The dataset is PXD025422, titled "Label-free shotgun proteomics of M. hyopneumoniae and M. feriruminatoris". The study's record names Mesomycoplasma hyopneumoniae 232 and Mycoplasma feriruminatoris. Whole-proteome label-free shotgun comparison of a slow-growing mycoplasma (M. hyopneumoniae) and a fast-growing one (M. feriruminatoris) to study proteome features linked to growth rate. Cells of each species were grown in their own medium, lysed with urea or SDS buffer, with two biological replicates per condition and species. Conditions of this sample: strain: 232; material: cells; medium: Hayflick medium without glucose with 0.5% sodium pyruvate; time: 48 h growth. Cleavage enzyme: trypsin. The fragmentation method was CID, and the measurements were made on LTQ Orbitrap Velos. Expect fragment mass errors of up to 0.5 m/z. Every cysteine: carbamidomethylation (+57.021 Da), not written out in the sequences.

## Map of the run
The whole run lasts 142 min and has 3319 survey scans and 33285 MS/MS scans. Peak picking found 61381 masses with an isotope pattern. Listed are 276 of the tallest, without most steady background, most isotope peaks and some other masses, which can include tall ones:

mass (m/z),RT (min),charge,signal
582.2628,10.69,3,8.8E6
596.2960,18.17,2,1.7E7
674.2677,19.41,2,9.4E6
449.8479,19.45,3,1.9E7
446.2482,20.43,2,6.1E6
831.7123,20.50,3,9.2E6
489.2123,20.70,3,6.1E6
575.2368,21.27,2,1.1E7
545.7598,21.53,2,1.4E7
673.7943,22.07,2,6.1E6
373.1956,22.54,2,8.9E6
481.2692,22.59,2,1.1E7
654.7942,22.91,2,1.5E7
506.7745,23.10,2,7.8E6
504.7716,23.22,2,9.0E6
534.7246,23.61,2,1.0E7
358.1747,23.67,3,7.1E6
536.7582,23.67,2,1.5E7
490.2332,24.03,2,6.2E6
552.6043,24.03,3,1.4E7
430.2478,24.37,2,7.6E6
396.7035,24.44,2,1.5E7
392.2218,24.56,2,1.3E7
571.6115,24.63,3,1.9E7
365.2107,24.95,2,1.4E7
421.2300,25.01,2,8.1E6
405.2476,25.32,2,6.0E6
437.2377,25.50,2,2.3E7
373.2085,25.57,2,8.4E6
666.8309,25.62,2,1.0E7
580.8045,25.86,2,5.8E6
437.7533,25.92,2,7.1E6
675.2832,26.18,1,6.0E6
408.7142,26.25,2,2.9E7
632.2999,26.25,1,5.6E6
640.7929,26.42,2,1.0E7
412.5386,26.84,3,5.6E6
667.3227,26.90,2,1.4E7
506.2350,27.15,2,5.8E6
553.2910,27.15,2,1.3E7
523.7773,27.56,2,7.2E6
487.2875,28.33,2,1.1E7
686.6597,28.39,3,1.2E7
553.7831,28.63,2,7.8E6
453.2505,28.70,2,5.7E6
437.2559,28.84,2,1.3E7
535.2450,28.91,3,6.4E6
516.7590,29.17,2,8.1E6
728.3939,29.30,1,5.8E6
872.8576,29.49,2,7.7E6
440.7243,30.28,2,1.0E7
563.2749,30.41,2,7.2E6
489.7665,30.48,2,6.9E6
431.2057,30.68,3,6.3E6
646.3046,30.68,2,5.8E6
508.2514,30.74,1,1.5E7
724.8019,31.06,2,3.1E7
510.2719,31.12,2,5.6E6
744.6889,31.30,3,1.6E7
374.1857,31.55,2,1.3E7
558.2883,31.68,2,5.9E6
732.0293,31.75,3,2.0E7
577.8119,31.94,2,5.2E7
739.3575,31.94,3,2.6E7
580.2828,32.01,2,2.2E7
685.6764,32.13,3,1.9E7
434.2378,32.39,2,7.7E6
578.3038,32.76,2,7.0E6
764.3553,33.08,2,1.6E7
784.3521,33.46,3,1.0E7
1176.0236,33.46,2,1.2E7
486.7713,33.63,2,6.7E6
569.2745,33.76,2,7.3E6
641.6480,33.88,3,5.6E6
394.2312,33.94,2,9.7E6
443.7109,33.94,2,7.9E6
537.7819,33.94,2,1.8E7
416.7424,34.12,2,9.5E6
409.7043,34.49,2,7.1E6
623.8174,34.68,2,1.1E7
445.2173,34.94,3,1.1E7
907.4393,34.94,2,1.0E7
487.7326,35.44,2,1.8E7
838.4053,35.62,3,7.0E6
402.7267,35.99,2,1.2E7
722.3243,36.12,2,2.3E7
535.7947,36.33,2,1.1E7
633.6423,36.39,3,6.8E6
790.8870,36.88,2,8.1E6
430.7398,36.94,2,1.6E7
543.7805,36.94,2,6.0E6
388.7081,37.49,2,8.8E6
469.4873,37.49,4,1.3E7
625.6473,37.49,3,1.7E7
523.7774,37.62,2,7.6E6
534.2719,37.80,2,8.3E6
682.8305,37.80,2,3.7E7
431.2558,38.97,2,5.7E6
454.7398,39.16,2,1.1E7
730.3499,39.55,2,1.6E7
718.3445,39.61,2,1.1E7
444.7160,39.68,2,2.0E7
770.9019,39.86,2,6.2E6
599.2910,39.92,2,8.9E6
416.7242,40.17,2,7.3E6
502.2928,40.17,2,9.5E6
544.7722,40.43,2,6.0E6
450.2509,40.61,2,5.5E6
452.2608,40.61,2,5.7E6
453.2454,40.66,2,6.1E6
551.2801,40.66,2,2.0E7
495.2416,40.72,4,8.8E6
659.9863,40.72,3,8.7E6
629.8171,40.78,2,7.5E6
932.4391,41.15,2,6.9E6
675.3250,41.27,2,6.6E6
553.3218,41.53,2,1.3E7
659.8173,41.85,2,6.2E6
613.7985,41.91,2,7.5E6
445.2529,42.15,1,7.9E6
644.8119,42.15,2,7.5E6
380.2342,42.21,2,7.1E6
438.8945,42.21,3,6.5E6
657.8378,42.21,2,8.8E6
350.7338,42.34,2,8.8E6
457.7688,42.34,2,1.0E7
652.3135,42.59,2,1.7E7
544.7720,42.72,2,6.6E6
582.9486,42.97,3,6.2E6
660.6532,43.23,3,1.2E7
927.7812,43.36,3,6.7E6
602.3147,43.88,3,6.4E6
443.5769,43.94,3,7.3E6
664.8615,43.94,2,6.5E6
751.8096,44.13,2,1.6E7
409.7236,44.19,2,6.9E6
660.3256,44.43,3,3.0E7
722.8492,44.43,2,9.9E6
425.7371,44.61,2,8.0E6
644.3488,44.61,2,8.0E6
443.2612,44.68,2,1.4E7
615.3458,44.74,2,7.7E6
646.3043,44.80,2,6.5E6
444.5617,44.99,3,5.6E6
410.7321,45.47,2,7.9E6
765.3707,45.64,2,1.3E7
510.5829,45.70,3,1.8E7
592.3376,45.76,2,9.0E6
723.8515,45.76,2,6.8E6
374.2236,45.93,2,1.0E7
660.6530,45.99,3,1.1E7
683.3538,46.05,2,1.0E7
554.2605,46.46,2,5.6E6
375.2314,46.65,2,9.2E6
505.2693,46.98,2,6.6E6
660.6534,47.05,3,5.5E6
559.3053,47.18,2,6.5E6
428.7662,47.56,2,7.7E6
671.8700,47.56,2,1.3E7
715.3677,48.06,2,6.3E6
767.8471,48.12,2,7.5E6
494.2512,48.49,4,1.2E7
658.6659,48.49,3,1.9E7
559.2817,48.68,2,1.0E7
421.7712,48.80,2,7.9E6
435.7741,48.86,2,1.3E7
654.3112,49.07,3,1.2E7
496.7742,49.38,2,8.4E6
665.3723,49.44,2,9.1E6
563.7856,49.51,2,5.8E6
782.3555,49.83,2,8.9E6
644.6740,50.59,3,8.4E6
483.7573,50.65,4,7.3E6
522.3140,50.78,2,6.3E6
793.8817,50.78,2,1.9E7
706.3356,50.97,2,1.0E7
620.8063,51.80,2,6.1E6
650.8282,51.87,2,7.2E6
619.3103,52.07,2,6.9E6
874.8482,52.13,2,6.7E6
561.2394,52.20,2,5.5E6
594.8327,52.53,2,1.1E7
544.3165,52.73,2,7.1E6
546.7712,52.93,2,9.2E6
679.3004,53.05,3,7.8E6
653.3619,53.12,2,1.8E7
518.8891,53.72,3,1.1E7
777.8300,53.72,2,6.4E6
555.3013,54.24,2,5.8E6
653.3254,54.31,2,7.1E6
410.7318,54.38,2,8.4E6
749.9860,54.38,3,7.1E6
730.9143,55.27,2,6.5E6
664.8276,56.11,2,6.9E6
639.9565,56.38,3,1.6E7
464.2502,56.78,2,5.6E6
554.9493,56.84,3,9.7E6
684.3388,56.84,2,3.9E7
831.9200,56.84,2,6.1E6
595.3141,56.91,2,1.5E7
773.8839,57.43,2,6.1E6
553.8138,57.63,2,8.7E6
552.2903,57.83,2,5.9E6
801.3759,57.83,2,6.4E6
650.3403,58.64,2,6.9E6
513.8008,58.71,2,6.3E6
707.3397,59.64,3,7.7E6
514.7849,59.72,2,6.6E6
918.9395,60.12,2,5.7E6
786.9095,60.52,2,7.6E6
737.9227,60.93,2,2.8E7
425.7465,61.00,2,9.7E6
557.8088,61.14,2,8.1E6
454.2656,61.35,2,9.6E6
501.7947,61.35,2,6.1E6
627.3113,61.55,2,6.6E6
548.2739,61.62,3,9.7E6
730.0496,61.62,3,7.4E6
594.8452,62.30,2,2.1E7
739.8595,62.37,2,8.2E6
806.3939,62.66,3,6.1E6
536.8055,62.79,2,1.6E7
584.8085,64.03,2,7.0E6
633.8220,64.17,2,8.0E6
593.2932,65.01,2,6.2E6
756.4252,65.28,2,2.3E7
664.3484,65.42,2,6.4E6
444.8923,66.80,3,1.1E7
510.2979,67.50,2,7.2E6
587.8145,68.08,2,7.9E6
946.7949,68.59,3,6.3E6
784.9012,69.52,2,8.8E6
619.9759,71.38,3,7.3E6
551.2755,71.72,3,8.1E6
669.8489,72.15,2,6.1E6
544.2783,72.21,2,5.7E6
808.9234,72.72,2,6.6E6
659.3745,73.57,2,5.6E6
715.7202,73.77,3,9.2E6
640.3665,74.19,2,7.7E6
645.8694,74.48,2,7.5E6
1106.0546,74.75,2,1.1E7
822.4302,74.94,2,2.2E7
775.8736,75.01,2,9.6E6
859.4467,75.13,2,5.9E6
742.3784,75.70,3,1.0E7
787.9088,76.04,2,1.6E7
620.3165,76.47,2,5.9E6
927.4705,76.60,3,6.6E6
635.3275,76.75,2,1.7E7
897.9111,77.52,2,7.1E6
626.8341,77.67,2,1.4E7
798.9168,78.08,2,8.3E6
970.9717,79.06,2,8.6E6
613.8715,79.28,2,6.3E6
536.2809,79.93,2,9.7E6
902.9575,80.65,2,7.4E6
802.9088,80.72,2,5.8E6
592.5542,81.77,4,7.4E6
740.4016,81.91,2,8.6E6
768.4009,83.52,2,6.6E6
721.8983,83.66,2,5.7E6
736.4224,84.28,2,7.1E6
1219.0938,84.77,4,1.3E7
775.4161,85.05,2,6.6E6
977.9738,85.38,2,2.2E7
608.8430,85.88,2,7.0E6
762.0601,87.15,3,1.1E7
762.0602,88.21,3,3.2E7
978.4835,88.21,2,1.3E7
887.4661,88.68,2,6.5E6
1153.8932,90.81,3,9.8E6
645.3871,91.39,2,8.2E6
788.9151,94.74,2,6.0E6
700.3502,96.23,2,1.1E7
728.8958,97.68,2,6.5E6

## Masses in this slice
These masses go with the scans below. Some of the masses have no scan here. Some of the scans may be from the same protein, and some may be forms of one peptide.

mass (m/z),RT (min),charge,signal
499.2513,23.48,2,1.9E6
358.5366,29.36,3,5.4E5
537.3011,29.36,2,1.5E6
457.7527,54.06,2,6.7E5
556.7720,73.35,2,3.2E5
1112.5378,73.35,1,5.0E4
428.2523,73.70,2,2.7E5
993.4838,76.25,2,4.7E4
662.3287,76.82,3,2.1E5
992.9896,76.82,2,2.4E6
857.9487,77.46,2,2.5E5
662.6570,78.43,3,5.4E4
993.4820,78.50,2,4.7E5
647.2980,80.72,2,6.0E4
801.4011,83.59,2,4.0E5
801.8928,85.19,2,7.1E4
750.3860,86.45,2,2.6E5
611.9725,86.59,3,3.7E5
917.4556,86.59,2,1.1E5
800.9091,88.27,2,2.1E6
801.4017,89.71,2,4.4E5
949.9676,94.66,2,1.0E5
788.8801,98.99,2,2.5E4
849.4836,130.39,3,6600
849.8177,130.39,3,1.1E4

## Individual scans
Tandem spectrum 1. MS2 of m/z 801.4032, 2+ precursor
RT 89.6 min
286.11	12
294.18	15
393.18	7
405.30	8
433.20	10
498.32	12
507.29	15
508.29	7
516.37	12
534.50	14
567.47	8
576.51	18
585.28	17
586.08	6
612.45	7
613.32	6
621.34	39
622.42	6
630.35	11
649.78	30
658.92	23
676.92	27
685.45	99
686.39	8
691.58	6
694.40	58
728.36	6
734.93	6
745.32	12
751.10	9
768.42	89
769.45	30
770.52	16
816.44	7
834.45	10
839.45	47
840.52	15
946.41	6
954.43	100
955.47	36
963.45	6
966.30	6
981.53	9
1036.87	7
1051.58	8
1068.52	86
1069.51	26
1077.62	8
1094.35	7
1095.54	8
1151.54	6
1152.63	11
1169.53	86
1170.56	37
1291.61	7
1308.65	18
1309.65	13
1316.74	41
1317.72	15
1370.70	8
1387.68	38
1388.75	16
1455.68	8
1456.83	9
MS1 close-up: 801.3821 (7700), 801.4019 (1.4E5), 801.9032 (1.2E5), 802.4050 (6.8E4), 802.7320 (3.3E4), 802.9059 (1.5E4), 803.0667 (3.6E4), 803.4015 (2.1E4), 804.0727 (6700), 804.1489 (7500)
Peak annotations:
294.18,y_2 +FK
393.18,y_3 +V
507.29,y_4 +N
621.34,y_5 +N
768.42,y_6 +F
839.45,y_7 +A
954.43,y_8 +N(deam)
1068.52,y_9 +N
1169.53,y_10 +T
585.28,y_10(2+)
1316.74,y_11 +F
658.92,y_11(2+)
1387.68,y_12 +A
694.40,y_12(2+)
751.10,y_13(2+) +I
286.11,b_3 +TIA
433.20,b_4 +F
834.45,b_8
981.53,b_9 +F
1095.54,b_10 +N
1308.65,b_12 +NV
1455.68,b_13 +F
1051.58,y_9-NH3
1151.54,y_10-H2O
1152.63,y_10-NH3
576.51,y_10-H2O(2+)
649.78,y_11-H2O(2+)
1370.70,y_12-NH3
685.45,y_12-H2O(2+)
516.37,b_5-H2O
630.35,b_6-H2O
745.32,b_7-H2O
816.44,b_8-H2O
963.45,b_9-H2O
1291.61,b_12-NH3
405.30,a_4
508.29,y_4 13C
622.42,y_5 13C
769.45,y_6 13C
840.52,y_7 13C
955.47,y_8 13C
1069.51,y_9 13C
1170.56,y_10 13C
1309.65,b_12 13C
1317.72,y_11 13C
1388.75,y_12 13C
Peptide candidates:
* TIAFTNN(deam)AFNNVFK, probability 95%

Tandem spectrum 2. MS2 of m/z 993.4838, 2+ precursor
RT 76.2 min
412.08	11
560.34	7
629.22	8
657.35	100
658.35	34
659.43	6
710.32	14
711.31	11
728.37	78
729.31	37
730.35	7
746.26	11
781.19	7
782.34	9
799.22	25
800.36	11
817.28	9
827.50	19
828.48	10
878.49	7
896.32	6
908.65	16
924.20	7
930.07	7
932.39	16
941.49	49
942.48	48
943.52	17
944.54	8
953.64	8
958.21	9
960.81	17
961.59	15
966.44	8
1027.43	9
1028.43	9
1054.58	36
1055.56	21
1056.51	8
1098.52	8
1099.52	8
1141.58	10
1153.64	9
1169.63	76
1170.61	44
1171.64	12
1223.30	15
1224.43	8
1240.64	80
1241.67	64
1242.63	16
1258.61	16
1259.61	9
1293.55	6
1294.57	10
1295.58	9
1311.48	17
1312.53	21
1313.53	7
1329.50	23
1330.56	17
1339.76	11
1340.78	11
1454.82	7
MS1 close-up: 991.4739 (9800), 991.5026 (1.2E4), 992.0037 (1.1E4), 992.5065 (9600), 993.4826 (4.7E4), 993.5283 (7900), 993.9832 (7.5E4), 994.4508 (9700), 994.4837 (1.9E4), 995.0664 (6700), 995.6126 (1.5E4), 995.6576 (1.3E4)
Peak annotations:
560.34,y_4
657.35,y_5 +P
728.37,y_6 +A
827.50,y_7 +V
941.49,y_8 +N
1054.58,y_9 +L
1169.63,y_10 +N(deam)
1240.64,y_11 +A
1339.76,y_12 +V
1454.82,y_13 +D
746.26,b_8
817.28,b_9 +A
932.39,b_10 +N(deam)
1258.61,b_13 +LNV
1329.50,b_14 +A
710.32,y_6-H2O
629.22,b_7-H2O
799.22,b_9-H2O
1027.43,b_11-H2O
1311.48,b_14-H2O
1312.53,b_14-NH3
658.35,y_5 13C
729.31,y_6 13C
800.36,b_9-H2O 13C
828.48,y_7 13C
1055.56,y_9 13C
1170.61,y_10 13C
1241.67,y_11 13C
1259.61,b_13 13C
1313.53,b_14-NH3 13C
1330.56,b_14 13C
1340.78,y_12 13C
Peptide candidates:
* GTGDSNDVAN(deam)LNVAPWQVK, probability 98%

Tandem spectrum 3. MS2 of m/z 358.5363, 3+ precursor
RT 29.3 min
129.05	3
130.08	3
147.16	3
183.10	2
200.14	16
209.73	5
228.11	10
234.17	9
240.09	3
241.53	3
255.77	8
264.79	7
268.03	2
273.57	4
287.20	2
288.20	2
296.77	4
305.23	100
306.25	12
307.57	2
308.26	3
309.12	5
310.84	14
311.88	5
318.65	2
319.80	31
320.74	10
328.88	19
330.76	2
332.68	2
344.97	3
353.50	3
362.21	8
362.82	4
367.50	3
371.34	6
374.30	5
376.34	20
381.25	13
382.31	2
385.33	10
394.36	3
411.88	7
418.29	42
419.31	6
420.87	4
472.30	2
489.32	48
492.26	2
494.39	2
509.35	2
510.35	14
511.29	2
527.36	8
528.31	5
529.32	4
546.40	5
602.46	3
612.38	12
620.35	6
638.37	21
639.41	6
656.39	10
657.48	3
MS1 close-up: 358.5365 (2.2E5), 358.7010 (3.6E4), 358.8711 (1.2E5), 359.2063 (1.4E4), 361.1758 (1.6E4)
Peak annotations:
147.16,y_1 +K
234.17,y_2 +S
305.23,y_3 +A
418.29,y_4 +I
209.73,y_4(2+)
546.40,y_5 +Q
200.14,b_3(2+) +ERL
656.39,b_5 +EQ
328.88,b_5(2+)
385.33,b_6(2+) +I
287.20,y_3-H2O
381.25,b_3-H2O
510.35,b_4-H2O
255.77,b_4-H2O(2+)
638.37,b_5-H2O
319.80,b_5-H2O(2+)
376.34,b_6-H2O(2+)
371.34,a_3
419.31,y_4 13C
639.41,b_5-H2O 13C
657.48,b_5 13C
Peptide candidates:
* ERLEQIASK, probability 99%

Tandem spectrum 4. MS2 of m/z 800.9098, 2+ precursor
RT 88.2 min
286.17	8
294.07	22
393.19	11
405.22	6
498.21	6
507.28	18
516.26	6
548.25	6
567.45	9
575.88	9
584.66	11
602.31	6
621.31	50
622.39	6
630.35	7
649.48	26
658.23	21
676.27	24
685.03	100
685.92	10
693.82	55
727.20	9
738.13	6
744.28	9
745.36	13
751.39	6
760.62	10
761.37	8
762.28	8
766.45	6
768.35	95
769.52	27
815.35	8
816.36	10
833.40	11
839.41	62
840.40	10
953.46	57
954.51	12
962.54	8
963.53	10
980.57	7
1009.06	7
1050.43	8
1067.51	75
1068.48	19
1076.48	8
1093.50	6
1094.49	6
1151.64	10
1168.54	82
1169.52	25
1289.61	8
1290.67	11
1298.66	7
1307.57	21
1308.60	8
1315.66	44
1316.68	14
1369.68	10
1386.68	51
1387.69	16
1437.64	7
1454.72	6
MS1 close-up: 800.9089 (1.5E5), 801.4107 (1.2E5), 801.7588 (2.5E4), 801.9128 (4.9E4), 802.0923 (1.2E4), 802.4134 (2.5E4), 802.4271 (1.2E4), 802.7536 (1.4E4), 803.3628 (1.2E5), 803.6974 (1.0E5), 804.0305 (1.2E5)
Compared with scan 1, this peptide measures about 0.99 Da lighter. Shared peaks include that scan's b_3, y_2, y_3, y_4, y_5, y_6 and y_7.
Peak annotations:
294.07,y_2 +FK
393.19,y_3 +V
507.28,y_4 +N
621.31,y_5 +N
768.35,y_6 +F
839.41,y_7 +A
953.46,y_8 +N
1067.51,y_9 +N
1168.54,y_10 +T
1315.66,y_11 +F
658.23,y_11(2+)
1386.68,y_12 +A
693.82,y_12(2+)
286.17,b_3 +TIA
833.40,b_8
980.57,b_9 +F
1094.49,b_10 +N
1307.57,b_12 +NV
1454.72,b_13 +F
751.39,y_6-NH3
1050.43,y_9-NH3
575.88,y_10-H2O(2+)
1298.66,y_11-NH3
649.48,y_11-H2O(2+)
1369.68,y_12-NH3
685.03,y_12-H2O(2+)
516.26,b_5-H2O
630.35,b_6-H2O
744.28,b_7-H2O
745.36,b_7-NH3
815.35,b_8-H2O
816.36,b_8-NH3
962.54,b_9-H2O
963.53,b_9-NH3
1076.48,b_10-H2O
1289.61,b_12-H2O
1290.67,b_12-NH3
1437.64,b_13-NH3
405.22,a_4
622.39,y_5 13C
769.52,y_6 13C
840.40,y_7 13C
954.51,y_8 13C
1068.48,y_9 13C
1169.52,y_10 13C
1308.60,b_12 13C
1316.68,y_11 13C
1387.69,y_12 13C
Peptide candidates:
* TIAFTNNAFNNVFK, probability 99%

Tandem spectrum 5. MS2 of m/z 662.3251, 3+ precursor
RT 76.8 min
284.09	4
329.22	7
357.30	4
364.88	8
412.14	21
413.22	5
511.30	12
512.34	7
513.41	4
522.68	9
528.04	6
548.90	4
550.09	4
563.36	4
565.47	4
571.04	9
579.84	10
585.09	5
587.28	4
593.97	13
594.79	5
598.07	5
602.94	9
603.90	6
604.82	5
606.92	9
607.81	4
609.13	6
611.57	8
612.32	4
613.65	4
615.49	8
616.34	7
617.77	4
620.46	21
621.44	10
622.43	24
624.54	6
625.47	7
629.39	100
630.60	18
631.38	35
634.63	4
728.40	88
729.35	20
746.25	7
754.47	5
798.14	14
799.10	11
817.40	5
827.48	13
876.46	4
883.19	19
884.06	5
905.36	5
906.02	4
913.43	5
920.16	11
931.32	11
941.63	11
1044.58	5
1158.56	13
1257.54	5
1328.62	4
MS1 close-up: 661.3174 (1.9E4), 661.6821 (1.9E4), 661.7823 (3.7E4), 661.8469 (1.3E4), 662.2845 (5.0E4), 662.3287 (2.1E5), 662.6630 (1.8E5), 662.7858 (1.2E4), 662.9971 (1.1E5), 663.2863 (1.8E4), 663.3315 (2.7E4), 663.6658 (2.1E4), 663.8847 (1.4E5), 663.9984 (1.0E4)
Relative to scan 2, the neutral mass is about 1.00 Da lighter. Shared peaks include scan 2's b_8, b_9, y_6, y_7 and y_8.
Peak annotations:
329.22,y_5(2+)
728.40,y_6 +A
827.48,y_7 +V
941.63,y_8 +N
528.04,y_9(2+) +L
585.09,y_10(2+) +N
746.25,b_8
817.40,b_9 +A
931.32,b_10 +N
1044.58,b_11 +L
522.68,b_11(2+)
1158.56,b_12 +N
579.84,b_12(2+)
1257.54,b_13 +V
629.39,b_13(2+)
1328.62,b_14 +A
920.16,b_18(2+)
357.30,y_3-NH3
571.04,b_12-H2O(2+)
620.46,y_11(2+) or b_13-H2O(2+)
729.35,y_6 13C
Peptide candidates:
* GTGDSNDVANLNVAPWQVK, probability 90%

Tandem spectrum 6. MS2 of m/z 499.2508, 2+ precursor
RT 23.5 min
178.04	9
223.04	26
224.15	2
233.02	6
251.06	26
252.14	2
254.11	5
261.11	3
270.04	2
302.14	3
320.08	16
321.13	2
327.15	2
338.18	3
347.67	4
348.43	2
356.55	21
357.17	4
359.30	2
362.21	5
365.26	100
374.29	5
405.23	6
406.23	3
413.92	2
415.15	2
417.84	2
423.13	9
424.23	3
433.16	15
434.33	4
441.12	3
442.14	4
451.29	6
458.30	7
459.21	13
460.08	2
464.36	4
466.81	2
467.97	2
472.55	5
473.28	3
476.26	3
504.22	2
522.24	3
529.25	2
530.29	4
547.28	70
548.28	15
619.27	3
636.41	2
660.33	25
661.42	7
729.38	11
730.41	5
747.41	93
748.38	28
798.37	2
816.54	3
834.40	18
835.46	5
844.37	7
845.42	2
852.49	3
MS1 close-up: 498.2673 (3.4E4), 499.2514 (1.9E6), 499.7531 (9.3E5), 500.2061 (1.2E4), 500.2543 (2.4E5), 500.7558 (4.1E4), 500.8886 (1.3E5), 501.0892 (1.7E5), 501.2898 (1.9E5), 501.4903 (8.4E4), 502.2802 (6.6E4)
Peak annotations:
261.11,y_2 +NK
362.21,y_3 +T
476.26,y_4 +N
547.28,y_5 +A
660.33,y_6 +L
747.41,y_7 +S
834.40,y_8 +S
251.06,b_2 +YS
338.18,b_3 +S
451.29,b_4 +L
522.24,b_5 +A
636.41,b_6 +N
458.30,y_4-H2O
459.21,y_4-NH3
529.25,y_5-H2O
530.29,y_5-NH3
729.38,y_7-H2O
365.26,y_7-H2O(2+)
233.02,b_2-H2O
320.08,b_3-H2O
433.16,b_4-H2O
504.22,b_5-H2O
619.27,b_6-NH3
223.04,a_2
434.33,b_4-H2O 13C
460.08,y_4-NH3 13C
548.28,y_5 13C
661.42,y_6 13C
748.38,y_7 13C
835.46,y_8 13C
Peptide candidates:
* YSSLANTNK, probability 99%

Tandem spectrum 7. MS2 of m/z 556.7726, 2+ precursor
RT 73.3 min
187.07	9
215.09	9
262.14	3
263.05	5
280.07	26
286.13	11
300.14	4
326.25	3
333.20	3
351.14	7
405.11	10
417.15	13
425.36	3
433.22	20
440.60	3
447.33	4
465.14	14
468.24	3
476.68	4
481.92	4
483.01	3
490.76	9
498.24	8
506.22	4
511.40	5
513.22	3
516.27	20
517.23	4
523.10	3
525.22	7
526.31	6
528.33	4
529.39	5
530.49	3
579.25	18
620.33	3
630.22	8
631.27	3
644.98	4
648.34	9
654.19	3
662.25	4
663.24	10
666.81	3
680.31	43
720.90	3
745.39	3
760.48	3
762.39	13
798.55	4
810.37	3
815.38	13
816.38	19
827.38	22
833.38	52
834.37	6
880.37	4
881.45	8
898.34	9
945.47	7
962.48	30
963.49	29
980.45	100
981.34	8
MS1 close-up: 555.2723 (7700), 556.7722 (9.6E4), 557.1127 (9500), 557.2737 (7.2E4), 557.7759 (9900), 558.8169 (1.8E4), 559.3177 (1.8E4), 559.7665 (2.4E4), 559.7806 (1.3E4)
Against scan 4, this peptide measures about 488.27 Da lighter. Shared peaks include that scan's b_3, b_8 and b_9. Shifted by that mass: that scan's y_6 to 280.07 (y_2 here), y_7 to 351.14 (y_3 here), y_8 to 465.14 (y_4 here), y_9 to 579.25 (y_5 here), y_10 to 680.31 (y_6 here).
Peak annotations:
280.07,y_2 +FN
351.14,y_3 +A
465.14,y_4 +N
579.25,y_5 +N
680.31,y_6 +T
827.38,y_7 +F
898.34,y_8 +A
215.09,b_2 +TI
286.13,b_3 +A
433.22,b_4 +F
648.34,b_6 +TN
762.39,b_7 +N
833.38,b_8 +A
980.45,b_9 +F
262.14,y_2-H2O
263.05,y_2-NH3
333.20,y_3-H2O
662.25,y_6-H2O
663.24,y_6-NH3
810.37,y_7-NH3
880.37,y_8-H2O
516.27,b_5-H2O
630.22,b_6-H2O
745.39,b_7-NH3
815.38,b_8-H2O
816.38,b_8-NH3
962.48,b_9-H2O
187.07,a_2
620.33,a_6
517.23,b_5-H2O 13C
834.37,b_8 13C
981.34,b_9 13C
Peptide candidates:
* TIAFTNNAFN, probability 99%

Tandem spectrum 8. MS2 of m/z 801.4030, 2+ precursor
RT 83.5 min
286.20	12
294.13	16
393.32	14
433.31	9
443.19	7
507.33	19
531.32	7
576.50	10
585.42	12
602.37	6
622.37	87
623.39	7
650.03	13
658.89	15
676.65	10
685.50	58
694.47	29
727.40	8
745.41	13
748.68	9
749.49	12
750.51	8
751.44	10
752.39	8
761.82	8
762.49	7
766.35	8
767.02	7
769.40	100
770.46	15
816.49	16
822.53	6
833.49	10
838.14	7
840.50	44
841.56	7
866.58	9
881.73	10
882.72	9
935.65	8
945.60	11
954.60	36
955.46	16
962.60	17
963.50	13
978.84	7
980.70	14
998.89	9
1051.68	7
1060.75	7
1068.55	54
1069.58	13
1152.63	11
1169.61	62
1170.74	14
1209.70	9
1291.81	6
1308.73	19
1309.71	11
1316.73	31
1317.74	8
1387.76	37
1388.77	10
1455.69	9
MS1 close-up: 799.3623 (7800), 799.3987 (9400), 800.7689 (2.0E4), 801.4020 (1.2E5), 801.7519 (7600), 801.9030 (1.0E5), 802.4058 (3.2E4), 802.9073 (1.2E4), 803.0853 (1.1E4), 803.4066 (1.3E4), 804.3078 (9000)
Same precursor as scan 1, but 6 min earlier. A modification may sit on another residue here, which would move the fragments between the two sites. Shared peaks include scan 1's y_8, y_9, y_10, y_10(2+), y_11, y_11(2+), y_12 and y_12(2+).
Peak annotations:
294.13,y_2 +FK
393.32,y_3 +V
507.33,y_4 +N
622.37,y_5 +N(deam)
769.40,y_6 +F
840.50,y_7 +A
954.60,y_8 +N
1068.55,y_9 +N
1169.61,y_10 +T
585.42,y_10(2+)
1316.73,y_11 +F
658.89,y_11(2+)
1387.76,y_12 +A
694.47,y_12(2+)
286.20,b_3 +TIA
433.31,b_4 +F
762.49,b_7 +TNN
833.49,b_8 +A
1209.70,b_11 +FN(deam)N
1308.73,b_12 +V
1455.69,b_13 +F
751.44,y_6-H2O
822.53,y_7-H2O
1051.68,y_9-NH3
1152.63,y_10-NH3
576.50,y_10-H2O(2+)
650.03,y_11-H2O(2+)
685.50,y_12-H2O(2+)
745.41,b_7-NH3
816.49,b_8-NH3
962.60,b_9-H2O
1291.81,b_12-NH3
623.39,y_5 13C
770.46,y_6 13C
841.56,y_7 13C
955.46,y_8 13C
1069.58,y_9 13C
1170.74,y_10 13C
1309.71,b_12 13C
1317.74,y_11 13C
1388.77,y_12 13C
Peptide candidates:
* TIAFTNNAFN(deam)NVFK, probability 85%
* TIAFTNNAFNN(deam)VFK, probability 15%
Same sequence; the site is what is uncertain.

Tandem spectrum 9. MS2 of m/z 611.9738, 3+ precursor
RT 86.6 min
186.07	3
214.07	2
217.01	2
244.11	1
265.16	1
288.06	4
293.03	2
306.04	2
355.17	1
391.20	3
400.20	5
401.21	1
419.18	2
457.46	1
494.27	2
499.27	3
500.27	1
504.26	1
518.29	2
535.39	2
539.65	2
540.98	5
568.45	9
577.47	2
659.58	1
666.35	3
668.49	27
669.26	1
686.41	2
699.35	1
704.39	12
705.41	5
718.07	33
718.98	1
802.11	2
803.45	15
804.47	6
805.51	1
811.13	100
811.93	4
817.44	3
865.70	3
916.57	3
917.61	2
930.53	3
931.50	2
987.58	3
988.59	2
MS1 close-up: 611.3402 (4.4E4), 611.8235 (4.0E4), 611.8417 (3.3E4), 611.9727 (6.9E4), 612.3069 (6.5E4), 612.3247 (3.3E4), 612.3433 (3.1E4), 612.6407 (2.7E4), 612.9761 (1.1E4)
Peak annotations:
494.27,y_4
666.35,y_6 +GD
803.45,y_7 +H
568.45,y_10(2+) +GFQ
668.49,y_12(2+) +LS
718.07,y_13(2+) +V
811.13,y_14(2+) +W
400.20,b_3 +NVW
499.27,b_4 +V
186.07,a_2
401.21,b_3 13C
500.27,b_4 13C
804.47,y_7 13C
Peptide candidates:
* NVWVLSGFQHGDAFTR, probability 99%

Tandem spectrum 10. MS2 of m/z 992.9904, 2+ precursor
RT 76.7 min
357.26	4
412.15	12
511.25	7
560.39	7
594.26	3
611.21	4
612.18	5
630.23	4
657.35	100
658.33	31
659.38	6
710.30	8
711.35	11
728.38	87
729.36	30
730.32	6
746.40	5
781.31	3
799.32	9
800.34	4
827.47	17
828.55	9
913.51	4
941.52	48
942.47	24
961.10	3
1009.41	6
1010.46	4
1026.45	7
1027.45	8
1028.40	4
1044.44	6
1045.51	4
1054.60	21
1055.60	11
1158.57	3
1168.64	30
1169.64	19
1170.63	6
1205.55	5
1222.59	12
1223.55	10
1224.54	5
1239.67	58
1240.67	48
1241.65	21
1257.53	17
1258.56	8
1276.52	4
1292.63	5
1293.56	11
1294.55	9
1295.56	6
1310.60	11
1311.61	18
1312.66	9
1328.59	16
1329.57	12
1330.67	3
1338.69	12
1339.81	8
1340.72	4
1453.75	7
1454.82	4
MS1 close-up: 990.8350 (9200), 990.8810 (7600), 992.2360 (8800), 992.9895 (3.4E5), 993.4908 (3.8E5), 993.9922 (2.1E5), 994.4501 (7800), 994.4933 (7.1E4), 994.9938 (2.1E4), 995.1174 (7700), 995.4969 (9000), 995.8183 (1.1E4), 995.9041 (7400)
Same neutral mass as scan 5, in a different charge state and at about the same time. Shared peaks include that scan's b_8, b_11, b_12, b_13, b_14, y_6, y_7 and y_8.
Peak annotations:
560.39,y_4
657.35,y_5 +P
728.38,y_6 +A
827.47,y_7 +V
941.52,y_8 +N
1054.60,y_9 +L
1168.64,y_10 +N
1239.67,y_11 +A
1338.69,y_12 +V
1453.75,y_13 +D
746.40,b_8
1044.44,b_11 +ANL
1158.57,b_12 +N
1257.53,b_13 +V
1328.59,b_14 +A
357.26,y_3-NH3
710.30,y_6-H2O
711.35,y_6-NH3
1222.59,y_11-NH3
630.23,b_7-NH3
799.32,b_9-H2O
1026.45,b_11-H2O
1027.45,b_11-NH3
1310.60,b_14-H2O
1311.61,b_14-NH3
658.33,y_5 13C
729.36,y_6 13C
828.55,y_7 13C
942.47,y_8 13C
1028.40,b_11-NH3 13C
1045.51,b_11 13C
1055.60,y_9 13C
1169.64,y_10 13C
1223.55,y_11-NH3 13C
1240.67,y_11 13C
1258.56,b_13 13C
1312.66,b_14-NH3 13C
1329.57,b_14 13C
1339.81,y_12 13C
1454.82,y_13 13C
Peptide candidates:
* GTGDSNDVANLNVAPWQVK, probability 99%

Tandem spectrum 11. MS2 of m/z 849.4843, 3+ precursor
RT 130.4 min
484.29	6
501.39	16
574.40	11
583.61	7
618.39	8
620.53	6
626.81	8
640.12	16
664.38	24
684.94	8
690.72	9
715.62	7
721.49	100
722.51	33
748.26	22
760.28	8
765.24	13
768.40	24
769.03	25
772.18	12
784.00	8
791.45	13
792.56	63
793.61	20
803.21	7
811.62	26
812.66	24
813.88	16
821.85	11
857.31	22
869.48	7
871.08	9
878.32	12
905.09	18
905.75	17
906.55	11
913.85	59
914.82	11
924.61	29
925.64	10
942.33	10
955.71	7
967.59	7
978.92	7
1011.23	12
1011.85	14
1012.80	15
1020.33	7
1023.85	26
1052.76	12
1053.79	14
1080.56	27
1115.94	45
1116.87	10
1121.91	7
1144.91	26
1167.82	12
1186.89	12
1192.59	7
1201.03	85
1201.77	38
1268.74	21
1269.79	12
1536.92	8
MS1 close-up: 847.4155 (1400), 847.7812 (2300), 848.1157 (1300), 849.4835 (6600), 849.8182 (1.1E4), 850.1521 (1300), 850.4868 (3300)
Peak annotations:
501.39,y_5
664.38,y_6 +Y
721.49,y_7 +G
792.56,y_8 +A
905.75,y_9 +I
1052.76,y_10 +F
1167.82,y_11 +D
1268.74,y_12 +T
768.40,y_15(2+) +PAV
811.62,b_9
924.61,b_10 +I
640.12,b_14(2+)
690.72,b_15(2+) +T
748.26,b_16(2+) +D
821.85,b_17(2+) +F
878.32,b_18(2+) +I
913.85,b_19(2+) +A
942.33,b_20(2+) +G
1023.85,b_21(2+) +Y
1115.94,b_23(2+) +LA
1201.03,b_25(2+) +GI
484.29,y_5-NH3
803.21,y_16-H2O(2+)
1186.89,y_25-H2O(2+)
1080.56,b_22(2+) or a_12
722.51,y_7 13C
793.61,y_8 13C
1269.79,y_12 13C
Peptide candidates:
* RSAIVIGGGISPAVTDFIAGYLAGIK, probability 99%

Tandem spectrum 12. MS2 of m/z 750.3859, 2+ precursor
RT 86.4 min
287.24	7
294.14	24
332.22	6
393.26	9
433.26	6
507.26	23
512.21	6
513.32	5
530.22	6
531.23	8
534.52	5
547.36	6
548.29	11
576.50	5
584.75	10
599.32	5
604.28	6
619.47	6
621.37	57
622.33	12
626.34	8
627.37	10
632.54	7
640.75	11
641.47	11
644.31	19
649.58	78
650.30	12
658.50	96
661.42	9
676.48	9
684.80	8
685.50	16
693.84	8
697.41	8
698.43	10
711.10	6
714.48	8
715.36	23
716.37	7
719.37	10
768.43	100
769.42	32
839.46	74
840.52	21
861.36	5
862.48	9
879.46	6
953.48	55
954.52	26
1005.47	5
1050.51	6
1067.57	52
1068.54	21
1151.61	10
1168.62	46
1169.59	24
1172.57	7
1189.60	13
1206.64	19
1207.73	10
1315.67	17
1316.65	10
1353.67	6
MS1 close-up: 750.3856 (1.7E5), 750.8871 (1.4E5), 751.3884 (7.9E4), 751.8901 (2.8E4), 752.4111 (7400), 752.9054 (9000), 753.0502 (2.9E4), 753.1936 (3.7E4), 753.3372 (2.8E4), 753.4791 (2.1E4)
Relative to scan 4, this peptide measures about 101.05 Da lighter. Shared peaks include scan 4's y_6, y_7, y_8, y_9, y_10, y_11, y_11(2+) and y_12(2+). Moved by the same mass: that scan's b_9 to 879.46 (b_8 here), b_12 to 1206.64 (b_11 here), b_13 to 1353.67 (b_12 here).
Peak annotations:
294.14,y_2 +FK
393.26,y_3 +V
507.26,y_4 +N
621.37,y_5 +N
768.43,y_6 +F
839.46,y_7 +A
953.48,y_8 +N
1067.57,y_9 +N
534.52,y_9(2+)
1168.62,y_10 +T
584.75,y_10(2+)
1315.67,y_11 +F
658.50,y_11(2+)
693.84,y_12(2+) +A
332.22,b_3 +IAF
433.26,b_4 +T
547.36,b_5 +N
661.42,b_6 +N
879.46,b_8 +AF
1206.64,b_11 +NNV
1353.67,b_12 +F
604.28,y_5-NH3
1050.51,y_9-NH3
1151.61,y_10-NH3
649.58,y_11-H2O(2+)
530.22,b_5-NH3
644.31,b_6-NH3
715.36,b_7-NH3
861.36,b_8-H2O
862.48,b_8-NH3
1189.60,b_11-NH3
622.33,y_5 13C
716.37,b_7-NH3 13C
769.42,y_6 13C
840.52,y_7 13C
954.52,y_8 13C
1068.54,y_9 13C
1169.59,y_10 13C
1207.73,b_11 13C
1316.65,y_11 13C
Peptide candidates:
* IAFTNNAFNNVFK, probability 99%

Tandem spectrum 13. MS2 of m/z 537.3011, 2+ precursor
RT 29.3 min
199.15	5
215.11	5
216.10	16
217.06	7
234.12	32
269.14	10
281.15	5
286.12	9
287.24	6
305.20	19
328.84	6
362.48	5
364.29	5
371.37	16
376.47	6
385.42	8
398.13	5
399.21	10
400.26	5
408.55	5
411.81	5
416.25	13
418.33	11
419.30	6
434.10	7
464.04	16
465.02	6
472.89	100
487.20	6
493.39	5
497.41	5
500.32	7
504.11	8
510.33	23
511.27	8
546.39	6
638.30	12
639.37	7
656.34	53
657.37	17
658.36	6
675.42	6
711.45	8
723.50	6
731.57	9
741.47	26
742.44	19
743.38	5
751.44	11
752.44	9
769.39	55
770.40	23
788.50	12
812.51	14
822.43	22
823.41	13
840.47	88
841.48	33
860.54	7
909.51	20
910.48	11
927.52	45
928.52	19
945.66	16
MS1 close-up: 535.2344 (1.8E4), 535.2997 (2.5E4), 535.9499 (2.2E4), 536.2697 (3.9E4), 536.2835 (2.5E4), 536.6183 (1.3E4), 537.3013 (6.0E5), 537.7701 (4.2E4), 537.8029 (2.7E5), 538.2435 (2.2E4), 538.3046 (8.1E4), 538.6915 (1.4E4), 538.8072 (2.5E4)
The same neutral mass as scan 3, in a different charge state and at about the same time. The peaks in common include that scan's b_5, y_2, y_3, y_4 and y_5.
Peak annotations:
234.12,y_2 +SK
305.20,y_3 +A
418.33,y_4 +I
546.39,y_5 +Q
675.42,y_6 +E
788.50,y_7 +L
472.89,y_8(2+) +R
286.12,b_2 +ER
399.21,b_3 +L
656.34,b_5 +EQ
769.39,b_6 +I
840.47,b_7 +A
927.52,b_8 +S
216.10,y_2-H2O
269.14,b_2-NH3
510.33,b_4-H2O
638.30,b_5-H2O
751.44,b_6-H2O
822.43,b_7-H2O
909.51,b_8-H2O
371.37,a_3
500.32,a_4
741.47,a_6
812.51,a_7
770.40,b_6 13C
841.48,b_7 13C
928.52,b_8 13C
Peptide candidates:
* ERLEQIASK, probability 99%

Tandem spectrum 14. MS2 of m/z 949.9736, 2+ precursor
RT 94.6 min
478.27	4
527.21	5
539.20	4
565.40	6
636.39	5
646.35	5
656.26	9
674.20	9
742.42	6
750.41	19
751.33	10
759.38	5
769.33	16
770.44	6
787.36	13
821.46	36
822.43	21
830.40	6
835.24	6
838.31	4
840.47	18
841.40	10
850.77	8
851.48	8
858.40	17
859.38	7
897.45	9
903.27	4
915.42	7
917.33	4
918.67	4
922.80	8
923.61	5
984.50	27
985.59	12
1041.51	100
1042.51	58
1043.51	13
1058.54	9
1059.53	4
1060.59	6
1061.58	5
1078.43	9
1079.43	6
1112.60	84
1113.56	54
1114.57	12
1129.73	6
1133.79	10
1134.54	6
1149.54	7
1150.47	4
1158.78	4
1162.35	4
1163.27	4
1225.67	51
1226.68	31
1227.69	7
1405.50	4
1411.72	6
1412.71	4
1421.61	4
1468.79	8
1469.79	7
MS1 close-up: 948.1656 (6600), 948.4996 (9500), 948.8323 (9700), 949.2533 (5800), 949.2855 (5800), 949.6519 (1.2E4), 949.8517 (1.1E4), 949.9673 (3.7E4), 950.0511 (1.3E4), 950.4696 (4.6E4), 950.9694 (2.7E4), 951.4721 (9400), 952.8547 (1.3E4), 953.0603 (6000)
Peak annotations:
478.27,y_4
565.40,y_5 +S
636.39,y_6 +A
750.41,y_7 +N
821.46,y_8 +A
984.50,y_9 +Y
1041.51,y_10 +G
1112.60,y_11 +A
1225.67,y_12 +L
1411.72,y_13 +W
1468.79,y_14 +G
674.20,b_6
787.36,b_7 +L
858.40,b_8 +A
915.42,b_9 +G
1078.43,b_10 +Y
1149.54,b_11 +A
1421.61,b_14 +NAS
656.26,b_6-H2O
769.33,b_7-H2O
840.47,b_8-H2O
897.45,b_9-H2O
1060.59,b_10-H2O
646.35,a_6
759.38,a_7
830.40,a_8
751.33,y_7 13C
822.43,y_8 13C
841.40,b_8-H2O 13C
859.38,b_8 13C
985.59,y_9 13C
1042.51,y_10 13C
1061.58,b_10-H2O 13C
1079.43,b_10 13C
1113.56,y_11 13C
1150.47,b_11 13C
1226.68,y_12 13C
1412.71,y_13 13C
1469.79,y_14 13C
Peptide candidates:
* TEEAGWLAGYANASFLAK, probability 90%

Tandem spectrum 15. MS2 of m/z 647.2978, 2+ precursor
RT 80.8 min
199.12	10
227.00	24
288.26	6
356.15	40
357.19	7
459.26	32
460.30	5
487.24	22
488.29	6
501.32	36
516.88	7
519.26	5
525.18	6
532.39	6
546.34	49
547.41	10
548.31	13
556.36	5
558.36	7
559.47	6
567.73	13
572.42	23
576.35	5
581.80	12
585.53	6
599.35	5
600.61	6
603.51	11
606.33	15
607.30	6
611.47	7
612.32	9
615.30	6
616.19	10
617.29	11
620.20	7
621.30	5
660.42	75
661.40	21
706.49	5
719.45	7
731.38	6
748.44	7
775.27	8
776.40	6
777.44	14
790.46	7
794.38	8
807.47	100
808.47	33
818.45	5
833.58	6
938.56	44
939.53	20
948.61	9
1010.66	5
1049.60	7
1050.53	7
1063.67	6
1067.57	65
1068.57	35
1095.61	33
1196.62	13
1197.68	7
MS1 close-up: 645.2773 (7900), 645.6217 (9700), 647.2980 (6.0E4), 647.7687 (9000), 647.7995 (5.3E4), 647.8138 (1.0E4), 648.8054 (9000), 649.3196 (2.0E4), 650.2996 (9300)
Peak annotations:
288.26,y_2 +IR
459.26,y_4 +GN
546.34,y_5 +S
660.42,y_6 +N
807.47,y_7 +F
938.56,y_8 +M
1067.57,y_9 +E
1196.62,y_10 +E
227.00,b_2 +PE
356.15,b_3 +E
487.24,b_4 +M
748.44,b_6 +FN
790.46,y_7-NH3
1049.60,y_9-H2O
617.29,b_5-NH3
731.38,b_6-NH3
818.45,b_7-NH3
199.12,a_2
606.33,a_5
357.19,b_3 13C
460.30,y_4 13C
488.29,b_4 13C
547.41,y_5 13C
661.40,y_6 13C
808.47,y_7 13C
939.53,y_8 13C
1068.57,y_9 13C
1197.68,y_10 13C
Peptide candidates:
* PEEMFNSGNIR, probability 99%

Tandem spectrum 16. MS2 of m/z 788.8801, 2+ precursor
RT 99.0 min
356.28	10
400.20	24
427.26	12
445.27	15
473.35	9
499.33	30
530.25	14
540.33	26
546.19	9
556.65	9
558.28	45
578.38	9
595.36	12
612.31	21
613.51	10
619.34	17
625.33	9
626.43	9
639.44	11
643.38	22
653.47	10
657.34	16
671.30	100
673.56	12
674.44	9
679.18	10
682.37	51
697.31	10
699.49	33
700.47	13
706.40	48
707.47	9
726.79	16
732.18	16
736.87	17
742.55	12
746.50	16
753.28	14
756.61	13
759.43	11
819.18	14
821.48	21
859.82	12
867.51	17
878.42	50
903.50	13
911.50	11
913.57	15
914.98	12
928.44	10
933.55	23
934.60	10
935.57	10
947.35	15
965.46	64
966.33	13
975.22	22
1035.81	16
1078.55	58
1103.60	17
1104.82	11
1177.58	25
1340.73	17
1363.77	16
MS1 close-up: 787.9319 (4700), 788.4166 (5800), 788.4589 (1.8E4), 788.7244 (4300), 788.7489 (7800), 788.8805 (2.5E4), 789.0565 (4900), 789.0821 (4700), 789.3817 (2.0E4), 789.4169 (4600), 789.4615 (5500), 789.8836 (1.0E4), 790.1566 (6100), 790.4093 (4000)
Relative to scan 9, this peptide measures about 257.15 Da lighter. Recurring here: that scan's b_3 and b_4. Shifted by that mass: that scan's y_7 to 546.19 (y_5 here).
Peak annotations:
546.19,y_5
821.48,y_7 +FQ
878.42,y_8 +G
965.46,y_9 +S
1078.55,y_10 +L
1177.58,y_11 +V
1363.77,y_12 +W
400.20,b_3 +NVW
499.33,b_4 +V
612.31,b_5 +L
699.49,b_6 +S
903.50,b_8 +GF
1340.73,b_12
706.40,b_13(2+) +A
657.34,y_6-NH3
595.36,b_5-NH3
682.37,b_6-NH3 or y_12(2+)
700.47,b_6 13C
966.33,y_9 13C
Peptide candidates:
* NVWVLSGFQHGDAF, probability 99%

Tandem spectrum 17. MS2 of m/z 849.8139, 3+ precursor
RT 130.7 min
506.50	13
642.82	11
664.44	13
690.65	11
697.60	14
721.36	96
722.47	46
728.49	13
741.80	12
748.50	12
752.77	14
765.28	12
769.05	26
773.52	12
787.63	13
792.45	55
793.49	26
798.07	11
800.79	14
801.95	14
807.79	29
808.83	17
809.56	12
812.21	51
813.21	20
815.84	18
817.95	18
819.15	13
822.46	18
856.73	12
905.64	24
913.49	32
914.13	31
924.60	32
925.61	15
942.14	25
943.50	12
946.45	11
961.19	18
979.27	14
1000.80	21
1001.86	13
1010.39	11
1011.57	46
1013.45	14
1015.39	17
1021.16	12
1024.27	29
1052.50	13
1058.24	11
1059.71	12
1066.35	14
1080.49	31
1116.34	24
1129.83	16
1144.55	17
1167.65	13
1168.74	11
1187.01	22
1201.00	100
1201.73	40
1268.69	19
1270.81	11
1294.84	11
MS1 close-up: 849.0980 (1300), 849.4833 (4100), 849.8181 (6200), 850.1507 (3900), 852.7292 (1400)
Peak annotations:
664.44,y_6
721.36,y_7 +G
792.45,y_8 +A
905.64,y_9 +I
1052.50,y_10 +F
1167.65,y_11 +D
1268.69,y_12 +T
812.21,y_16(2+)
924.60,b_10
1011.57,b_11 +S
506.50,b_11(2+)
690.65,b_15(2+)
913.49,b_19(2+)
942.14,b_20(2+) +G
1080.49,b_22(2+) +YL
1201.00,b_25(2+) +AGI
722.47,y_7 13C
1168.74,y_11 13C
Peptide candidates:
* RSAIVIGGGISPAVTDFIAGYLAGIK picked at isotope +1, probability 99%

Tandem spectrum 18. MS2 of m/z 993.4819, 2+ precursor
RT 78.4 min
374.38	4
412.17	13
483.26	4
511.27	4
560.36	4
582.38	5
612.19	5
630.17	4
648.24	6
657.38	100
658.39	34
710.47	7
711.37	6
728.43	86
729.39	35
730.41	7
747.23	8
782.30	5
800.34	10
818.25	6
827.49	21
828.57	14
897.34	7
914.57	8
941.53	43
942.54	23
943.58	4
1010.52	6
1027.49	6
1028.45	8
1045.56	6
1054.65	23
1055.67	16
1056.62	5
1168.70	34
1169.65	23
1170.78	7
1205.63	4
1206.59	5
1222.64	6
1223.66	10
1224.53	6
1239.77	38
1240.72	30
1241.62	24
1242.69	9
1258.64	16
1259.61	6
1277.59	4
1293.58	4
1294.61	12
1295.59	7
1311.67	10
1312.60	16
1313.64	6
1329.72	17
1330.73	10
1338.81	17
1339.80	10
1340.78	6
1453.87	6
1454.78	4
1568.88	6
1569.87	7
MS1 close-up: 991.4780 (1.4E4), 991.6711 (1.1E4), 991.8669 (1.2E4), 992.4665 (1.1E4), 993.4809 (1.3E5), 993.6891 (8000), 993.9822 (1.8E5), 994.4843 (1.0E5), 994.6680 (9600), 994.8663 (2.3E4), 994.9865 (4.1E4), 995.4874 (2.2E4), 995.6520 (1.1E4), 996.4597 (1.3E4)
The same precursor as scan 2, but 2 min later. A modification may sit on another residue here, which would move the fragments between the two sites. Shared peaks include scan 2's b_13, b_14, y_4, y_5, y_6, y_7, y_8 and y_9.
Peak annotations:
374.38,y_3 +QVK
560.36,y_4 +W
657.38,y_5 +P
728.43,y_6 +A
827.49,y_7 +V
941.53,y_8 +N
1054.65,y_9 +L
1168.70,y_10 +N
1239.77,y_11 +A
1338.81,y_12 +V
1453.87,y_13 +D
1568.88,y_14 +N(deam)
914.57,y_17(2+) +GDS
648.24,b_7
747.23,b_8 +V
818.25,b_9 +A
1045.56,b_11 +NL
1258.64,b_13 +NV
1329.72,b_14 +A
710.47,y_6-H2O
1222.64,y_11-NH3
630.17,b_7-H2O
800.34,b_9-H2O
1027.49,b_11-H2O
1028.45,b_11-NH3
1311.67,b_14-H2O
1312.60,b_14-NH3
658.39,y_5 13C
729.39,y_6 13C
942.54,y_8 13C
1055.67,y_9 13C
1169.65,y_10 13C
1240.72,y_11 13C
1259.61,b_13 13C
1313.64,b_14-NH3 13C
1330.73,b_14 13C
1339.80,y_12 13C
1454.78,y_13 13C
1569.87,y_14 13C
Peptide candidates:
* GTGDSN(deam)DVANLNVAPWQVK, probability 95%

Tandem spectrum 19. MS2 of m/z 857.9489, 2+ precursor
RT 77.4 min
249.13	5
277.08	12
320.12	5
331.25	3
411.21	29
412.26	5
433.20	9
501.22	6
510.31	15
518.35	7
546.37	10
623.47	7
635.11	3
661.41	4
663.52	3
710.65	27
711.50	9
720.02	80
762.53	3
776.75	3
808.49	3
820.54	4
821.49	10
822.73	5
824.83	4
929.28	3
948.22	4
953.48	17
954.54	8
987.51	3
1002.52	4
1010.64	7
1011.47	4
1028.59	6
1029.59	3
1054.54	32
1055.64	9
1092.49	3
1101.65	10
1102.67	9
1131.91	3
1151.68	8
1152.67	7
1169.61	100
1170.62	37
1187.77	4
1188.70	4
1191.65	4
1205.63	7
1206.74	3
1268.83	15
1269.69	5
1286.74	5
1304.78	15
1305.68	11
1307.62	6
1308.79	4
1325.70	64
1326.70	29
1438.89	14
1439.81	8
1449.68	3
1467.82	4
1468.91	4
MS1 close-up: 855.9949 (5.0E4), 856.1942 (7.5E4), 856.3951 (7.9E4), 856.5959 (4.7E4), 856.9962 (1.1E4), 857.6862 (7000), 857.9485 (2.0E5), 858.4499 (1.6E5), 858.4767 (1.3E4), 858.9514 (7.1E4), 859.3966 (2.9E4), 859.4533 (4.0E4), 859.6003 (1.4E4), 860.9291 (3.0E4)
Peak annotations:
411.21,y_3 +YTK
510.31,y_4 +V
623.47,y_5 +L
710.65,y_6 +S
953.48,y_8 +DQ
1054.54,y_9 +T
1169.61,y_10 +D
1268.83,y_11 +V
1325.70,y_12 +G
663.52,y_12(2+)
1438.89,y_13 +I
720.02,y_13(2+)
277.08,b_2 +YL
546.37,b_5 +IGV
661.41,b_6 +D
762.53,b_7 +T
1092.49,b_10 +DQS
1205.63,b_11 +L
1304.78,b_12 +V
1467.82,b_13 +Y
820.54,y_7-H2O
821.49,y_7-NH3
1151.68,y_10-H2O
1307.62,y_12-H2O
987.51,b_9-H2O
1187.77,b_11-H2O
1188.70,b_11-NH3
1286.74,b_12-H2O
1449.68,b_13-H2O
249.13,a_2
518.35,a_5
412.26,y_3 13C
711.50,y_6 13C
954.54,y_8 13C
1055.64,y_9 13C
1170.62,y_10 13C
1206.74,b_11 13C
1269.69,y_11 13C
1305.68,b_12 13C
1326.70,y_12 13C
1468.91,b_13 13C
Peptide candidates:
* YLIGVDTDQSLVYTK, probability 99%

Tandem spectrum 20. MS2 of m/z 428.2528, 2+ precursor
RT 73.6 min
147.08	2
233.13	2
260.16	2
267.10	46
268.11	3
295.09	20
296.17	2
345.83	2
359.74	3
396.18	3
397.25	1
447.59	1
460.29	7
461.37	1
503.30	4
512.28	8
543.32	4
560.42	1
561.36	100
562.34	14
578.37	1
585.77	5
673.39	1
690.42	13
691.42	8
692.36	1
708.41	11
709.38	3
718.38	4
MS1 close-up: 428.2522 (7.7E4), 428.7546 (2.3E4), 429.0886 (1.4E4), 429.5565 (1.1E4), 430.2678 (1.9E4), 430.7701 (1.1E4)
Peak annotations:
147.08,y_1 +K
260.16,y_2 +L
460.29,y_4 +SI
561.36,y_5 +T
708.41,y_6 +F
295.09,b_2 +FF
396.18,b_3 +T
709.38,b_6 +SIL
543.32,y_5-H2O
690.42,y_6-H2O
267.10,a_2
397.25,b_3 13C
461.37,y_4 13C
562.34,y_5 13C
Peptide candidates:
* FFTSILK, probability 99%

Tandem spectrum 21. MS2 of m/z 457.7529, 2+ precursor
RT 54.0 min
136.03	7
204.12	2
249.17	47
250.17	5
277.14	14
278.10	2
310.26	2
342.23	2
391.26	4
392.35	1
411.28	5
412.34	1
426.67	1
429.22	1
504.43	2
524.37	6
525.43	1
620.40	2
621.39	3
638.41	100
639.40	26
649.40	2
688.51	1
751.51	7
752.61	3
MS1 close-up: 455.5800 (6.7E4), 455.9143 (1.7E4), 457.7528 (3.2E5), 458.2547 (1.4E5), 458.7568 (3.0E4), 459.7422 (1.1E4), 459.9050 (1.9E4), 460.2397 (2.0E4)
Peak annotations:
310.26,y_2 +YK
411.28,y_3 +T
524.37,y_4 +L
638.41,y_5 +N
277.14,b_2 +YI
391.26,b_3 +N
620.40,y_5-H2O
621.39,y_5-NH3
249.17,a_2
392.35,b_3 13C
412.34,y_3 13C
525.43,y_4 13C
639.40,y_5 13C
Peptide candidates:
* YINLTYK, probability 99%

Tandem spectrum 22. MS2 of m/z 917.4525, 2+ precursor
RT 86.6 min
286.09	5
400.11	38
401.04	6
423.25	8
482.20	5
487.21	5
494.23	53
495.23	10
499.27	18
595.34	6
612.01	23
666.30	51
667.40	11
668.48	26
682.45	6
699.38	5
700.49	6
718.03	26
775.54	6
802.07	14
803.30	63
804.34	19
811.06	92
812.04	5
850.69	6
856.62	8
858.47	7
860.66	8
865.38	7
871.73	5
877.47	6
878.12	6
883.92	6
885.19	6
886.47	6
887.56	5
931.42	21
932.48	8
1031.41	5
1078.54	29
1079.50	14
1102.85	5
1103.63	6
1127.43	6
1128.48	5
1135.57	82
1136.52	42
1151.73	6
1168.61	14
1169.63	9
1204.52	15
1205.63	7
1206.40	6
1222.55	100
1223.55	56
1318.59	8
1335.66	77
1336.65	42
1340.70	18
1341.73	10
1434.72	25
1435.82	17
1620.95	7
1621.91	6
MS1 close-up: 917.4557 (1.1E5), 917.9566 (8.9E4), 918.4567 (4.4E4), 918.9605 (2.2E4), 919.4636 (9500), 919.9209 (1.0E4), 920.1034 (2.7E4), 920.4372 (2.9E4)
The same neutral mass as scan 9, in a different charge state and at about the same time. The peaks in common include that scan's b_3, b_4, y_4, y_6, y_7, y_12(2+), y_13(2+) and y_14(2+).
Peak annotations:
423.25,y_3 +FTR
494.23,y_4 +A
666.30,y_6 +GD
803.30,y_7 +H
931.42,y_8 +Q
1078.54,y_9 +F
1135.57,y_10 +G
1222.55,y_11 +S
612.01,y_11(2+)
1335.66,y_12 +L
668.48,y_12(2+)
1434.72,y_13 +V
718.03,y_13(2+)
811.06,y_14(2+) +W
860.66,y_15(2+) +V
400.11,b_3 +NVW
499.27,b_4 +V
699.38,b_6 +LS
1031.41,b_9 +GFQ
1168.61,b_10 +H
1340.70,b_12 +GD
1204.52,y_11-H2O
1318.59,y_12-NH3
802.07,y_14-H2O(2+)
482.20,b_4-NH3
595.34,b_5-NH3
682.45,b_6-NH3
886.47,b_8-NH3
401.04,b_3 13C
495.23,y_4 13C
667.40,y_6 13C
804.34,y_7 13C
932.48,y_8 13C
1079.50,y_9 13C
1136.52,y_10 13C
1169.63,b_10 13C
1223.55,y_11 13C
1336.65,y_12 13C
1341.73,b_12 13C
1435.82,y_13 13C
Peptide candidates:
* NVWVLSGFQHGDAFTR, probability 99%

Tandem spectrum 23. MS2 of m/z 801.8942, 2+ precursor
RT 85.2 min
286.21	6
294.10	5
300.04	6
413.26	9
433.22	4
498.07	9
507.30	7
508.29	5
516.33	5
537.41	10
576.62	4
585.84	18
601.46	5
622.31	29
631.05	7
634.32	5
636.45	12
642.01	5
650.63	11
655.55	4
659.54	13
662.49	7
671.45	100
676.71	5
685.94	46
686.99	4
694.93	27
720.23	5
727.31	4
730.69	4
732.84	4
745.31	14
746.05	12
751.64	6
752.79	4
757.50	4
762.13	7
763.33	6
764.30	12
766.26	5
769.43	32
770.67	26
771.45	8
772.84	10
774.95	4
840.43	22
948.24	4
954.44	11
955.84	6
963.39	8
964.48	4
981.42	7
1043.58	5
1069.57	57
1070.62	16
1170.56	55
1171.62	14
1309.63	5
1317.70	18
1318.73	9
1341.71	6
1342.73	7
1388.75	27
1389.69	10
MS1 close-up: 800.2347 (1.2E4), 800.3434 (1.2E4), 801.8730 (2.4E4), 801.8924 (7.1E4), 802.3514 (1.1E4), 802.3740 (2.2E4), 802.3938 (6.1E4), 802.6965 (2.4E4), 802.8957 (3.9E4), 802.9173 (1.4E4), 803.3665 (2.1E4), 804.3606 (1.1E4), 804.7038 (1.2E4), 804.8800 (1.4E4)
Peak annotations:
294.10,y_2 +FK
507.30,y_4 +NV
622.31,y_5 +N(deam)
769.43,y_6 +F
840.43,y_7 +A
954.44,y_8 +N
1069.57,y_9 +N(deam)
1170.56,y_10 +T
585.84,y_10(2+)
1317.70,y_11 +F
659.54,y_11(2+)
1388.75,y_12 +A
694.93,y_12(2+)
286.21,b_3 +TIA
433.22,b_4 +F
981.42,b_9
1309.63,b_12 +N(deam)NV
685.94,y_12-H2O(2+)
516.33,b_5-H2O
745.31,b_7-H2O
963.39,b_9-H2O
1070.62,y_9 13C
1171.62,y_10 13C
1318.73,y_11 13C
1389.69,y_12 13C
Peptide candidates:
* TIAFTN(deam)NAFN(deam)NVFK, probability 30%
* TIAFTN(deam)NAFNN(deam)VFK, probability 25%
* TIAFTNN(deam)AFN(deam)NVFK, probability 20%
* TIAFTNN(deam)AFNN(deam)VFK, probability 20%
Same sequence; the site is what is uncertain.

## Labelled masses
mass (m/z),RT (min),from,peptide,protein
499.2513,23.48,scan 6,YSSLANTNK,mhp623
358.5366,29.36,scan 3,ERLEQIASK,mhp623
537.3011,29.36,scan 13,ERLEQIASK,mhp623
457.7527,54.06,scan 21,YINLTYK,mhp623
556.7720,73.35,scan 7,TIAFTNNAFN,mhp493
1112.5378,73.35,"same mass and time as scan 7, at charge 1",TIAFTNNAFN,mhp493
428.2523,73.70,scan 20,FFTSILK,mhp623
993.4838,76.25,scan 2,GTGDSNDVAN(deam)LNVAPWQVK,mhp493
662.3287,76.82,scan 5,GTGDSNDVANLNVAPWQVK,mhp493
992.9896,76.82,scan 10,GTGDSNDVANLNVAPWQVK,mhp493
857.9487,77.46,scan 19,YLIGVDTDQSLVYTK,mhp623
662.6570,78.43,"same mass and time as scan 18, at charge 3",GTGDSN(deam)DVANLNVAPWQVK,mhp493
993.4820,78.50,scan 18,GTGDSN(deam)DVANLNVAPWQVK,mhp493
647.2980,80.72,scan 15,PEEMFNSGNIR,mhp493
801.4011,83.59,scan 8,TIAFTNNAFN(deam)NVFK (site uncertain),mhp493
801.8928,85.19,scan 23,TIAFTN(deam)NAFN(deam)NVFK (site uncertain),mhp493
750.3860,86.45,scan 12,IAFTNNAFNNVFK,mhp493
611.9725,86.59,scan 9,NVWVLSGFQHGDAFTR,mhp623
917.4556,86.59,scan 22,NVWVLSGFQHGDAFTR,mhp623
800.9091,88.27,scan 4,TIAFTNNAFNNVFK,mhp493
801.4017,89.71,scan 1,TIAFTNN(deam)AFNNVFK,mhp493
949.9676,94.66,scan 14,TEEAGWLAGYANASFLAK,mhp623
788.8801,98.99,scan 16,NVWVLSGFQHGDAF,mhp623
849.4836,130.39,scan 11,RSAIVIGGGISPAVTDFIAGYLAGIK,mhp623
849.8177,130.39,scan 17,RSAIVIGGGISPAVTDFIAGYLAGIK picked at isotope +1,mhp623

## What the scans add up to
- Scans 1, 2, 4, 5, 7, 8, 10, 12, 15, 18 and 23: 5 peptides of Uncharacterized protein (mhp493, Q600G2, Mesomycoplasma hyopneumoniae). These scans cover residues 1798-1808 and 1837-1869 of its 1879 residues.
- Scans 3, 6, 9, 11, 13, 14, 16, 17, 19, 20, 21 and 22: 9 peptides of ABC transporter substrate-binding protein PnrA-like domain-containing protein (mhp623, Q5ZZT4, Mesomycoplasma hyopneumoniae). These scans cover residues 127-151, 186-210, 219-244, 277-285, 313-327 and 332-338 of its 451 residues.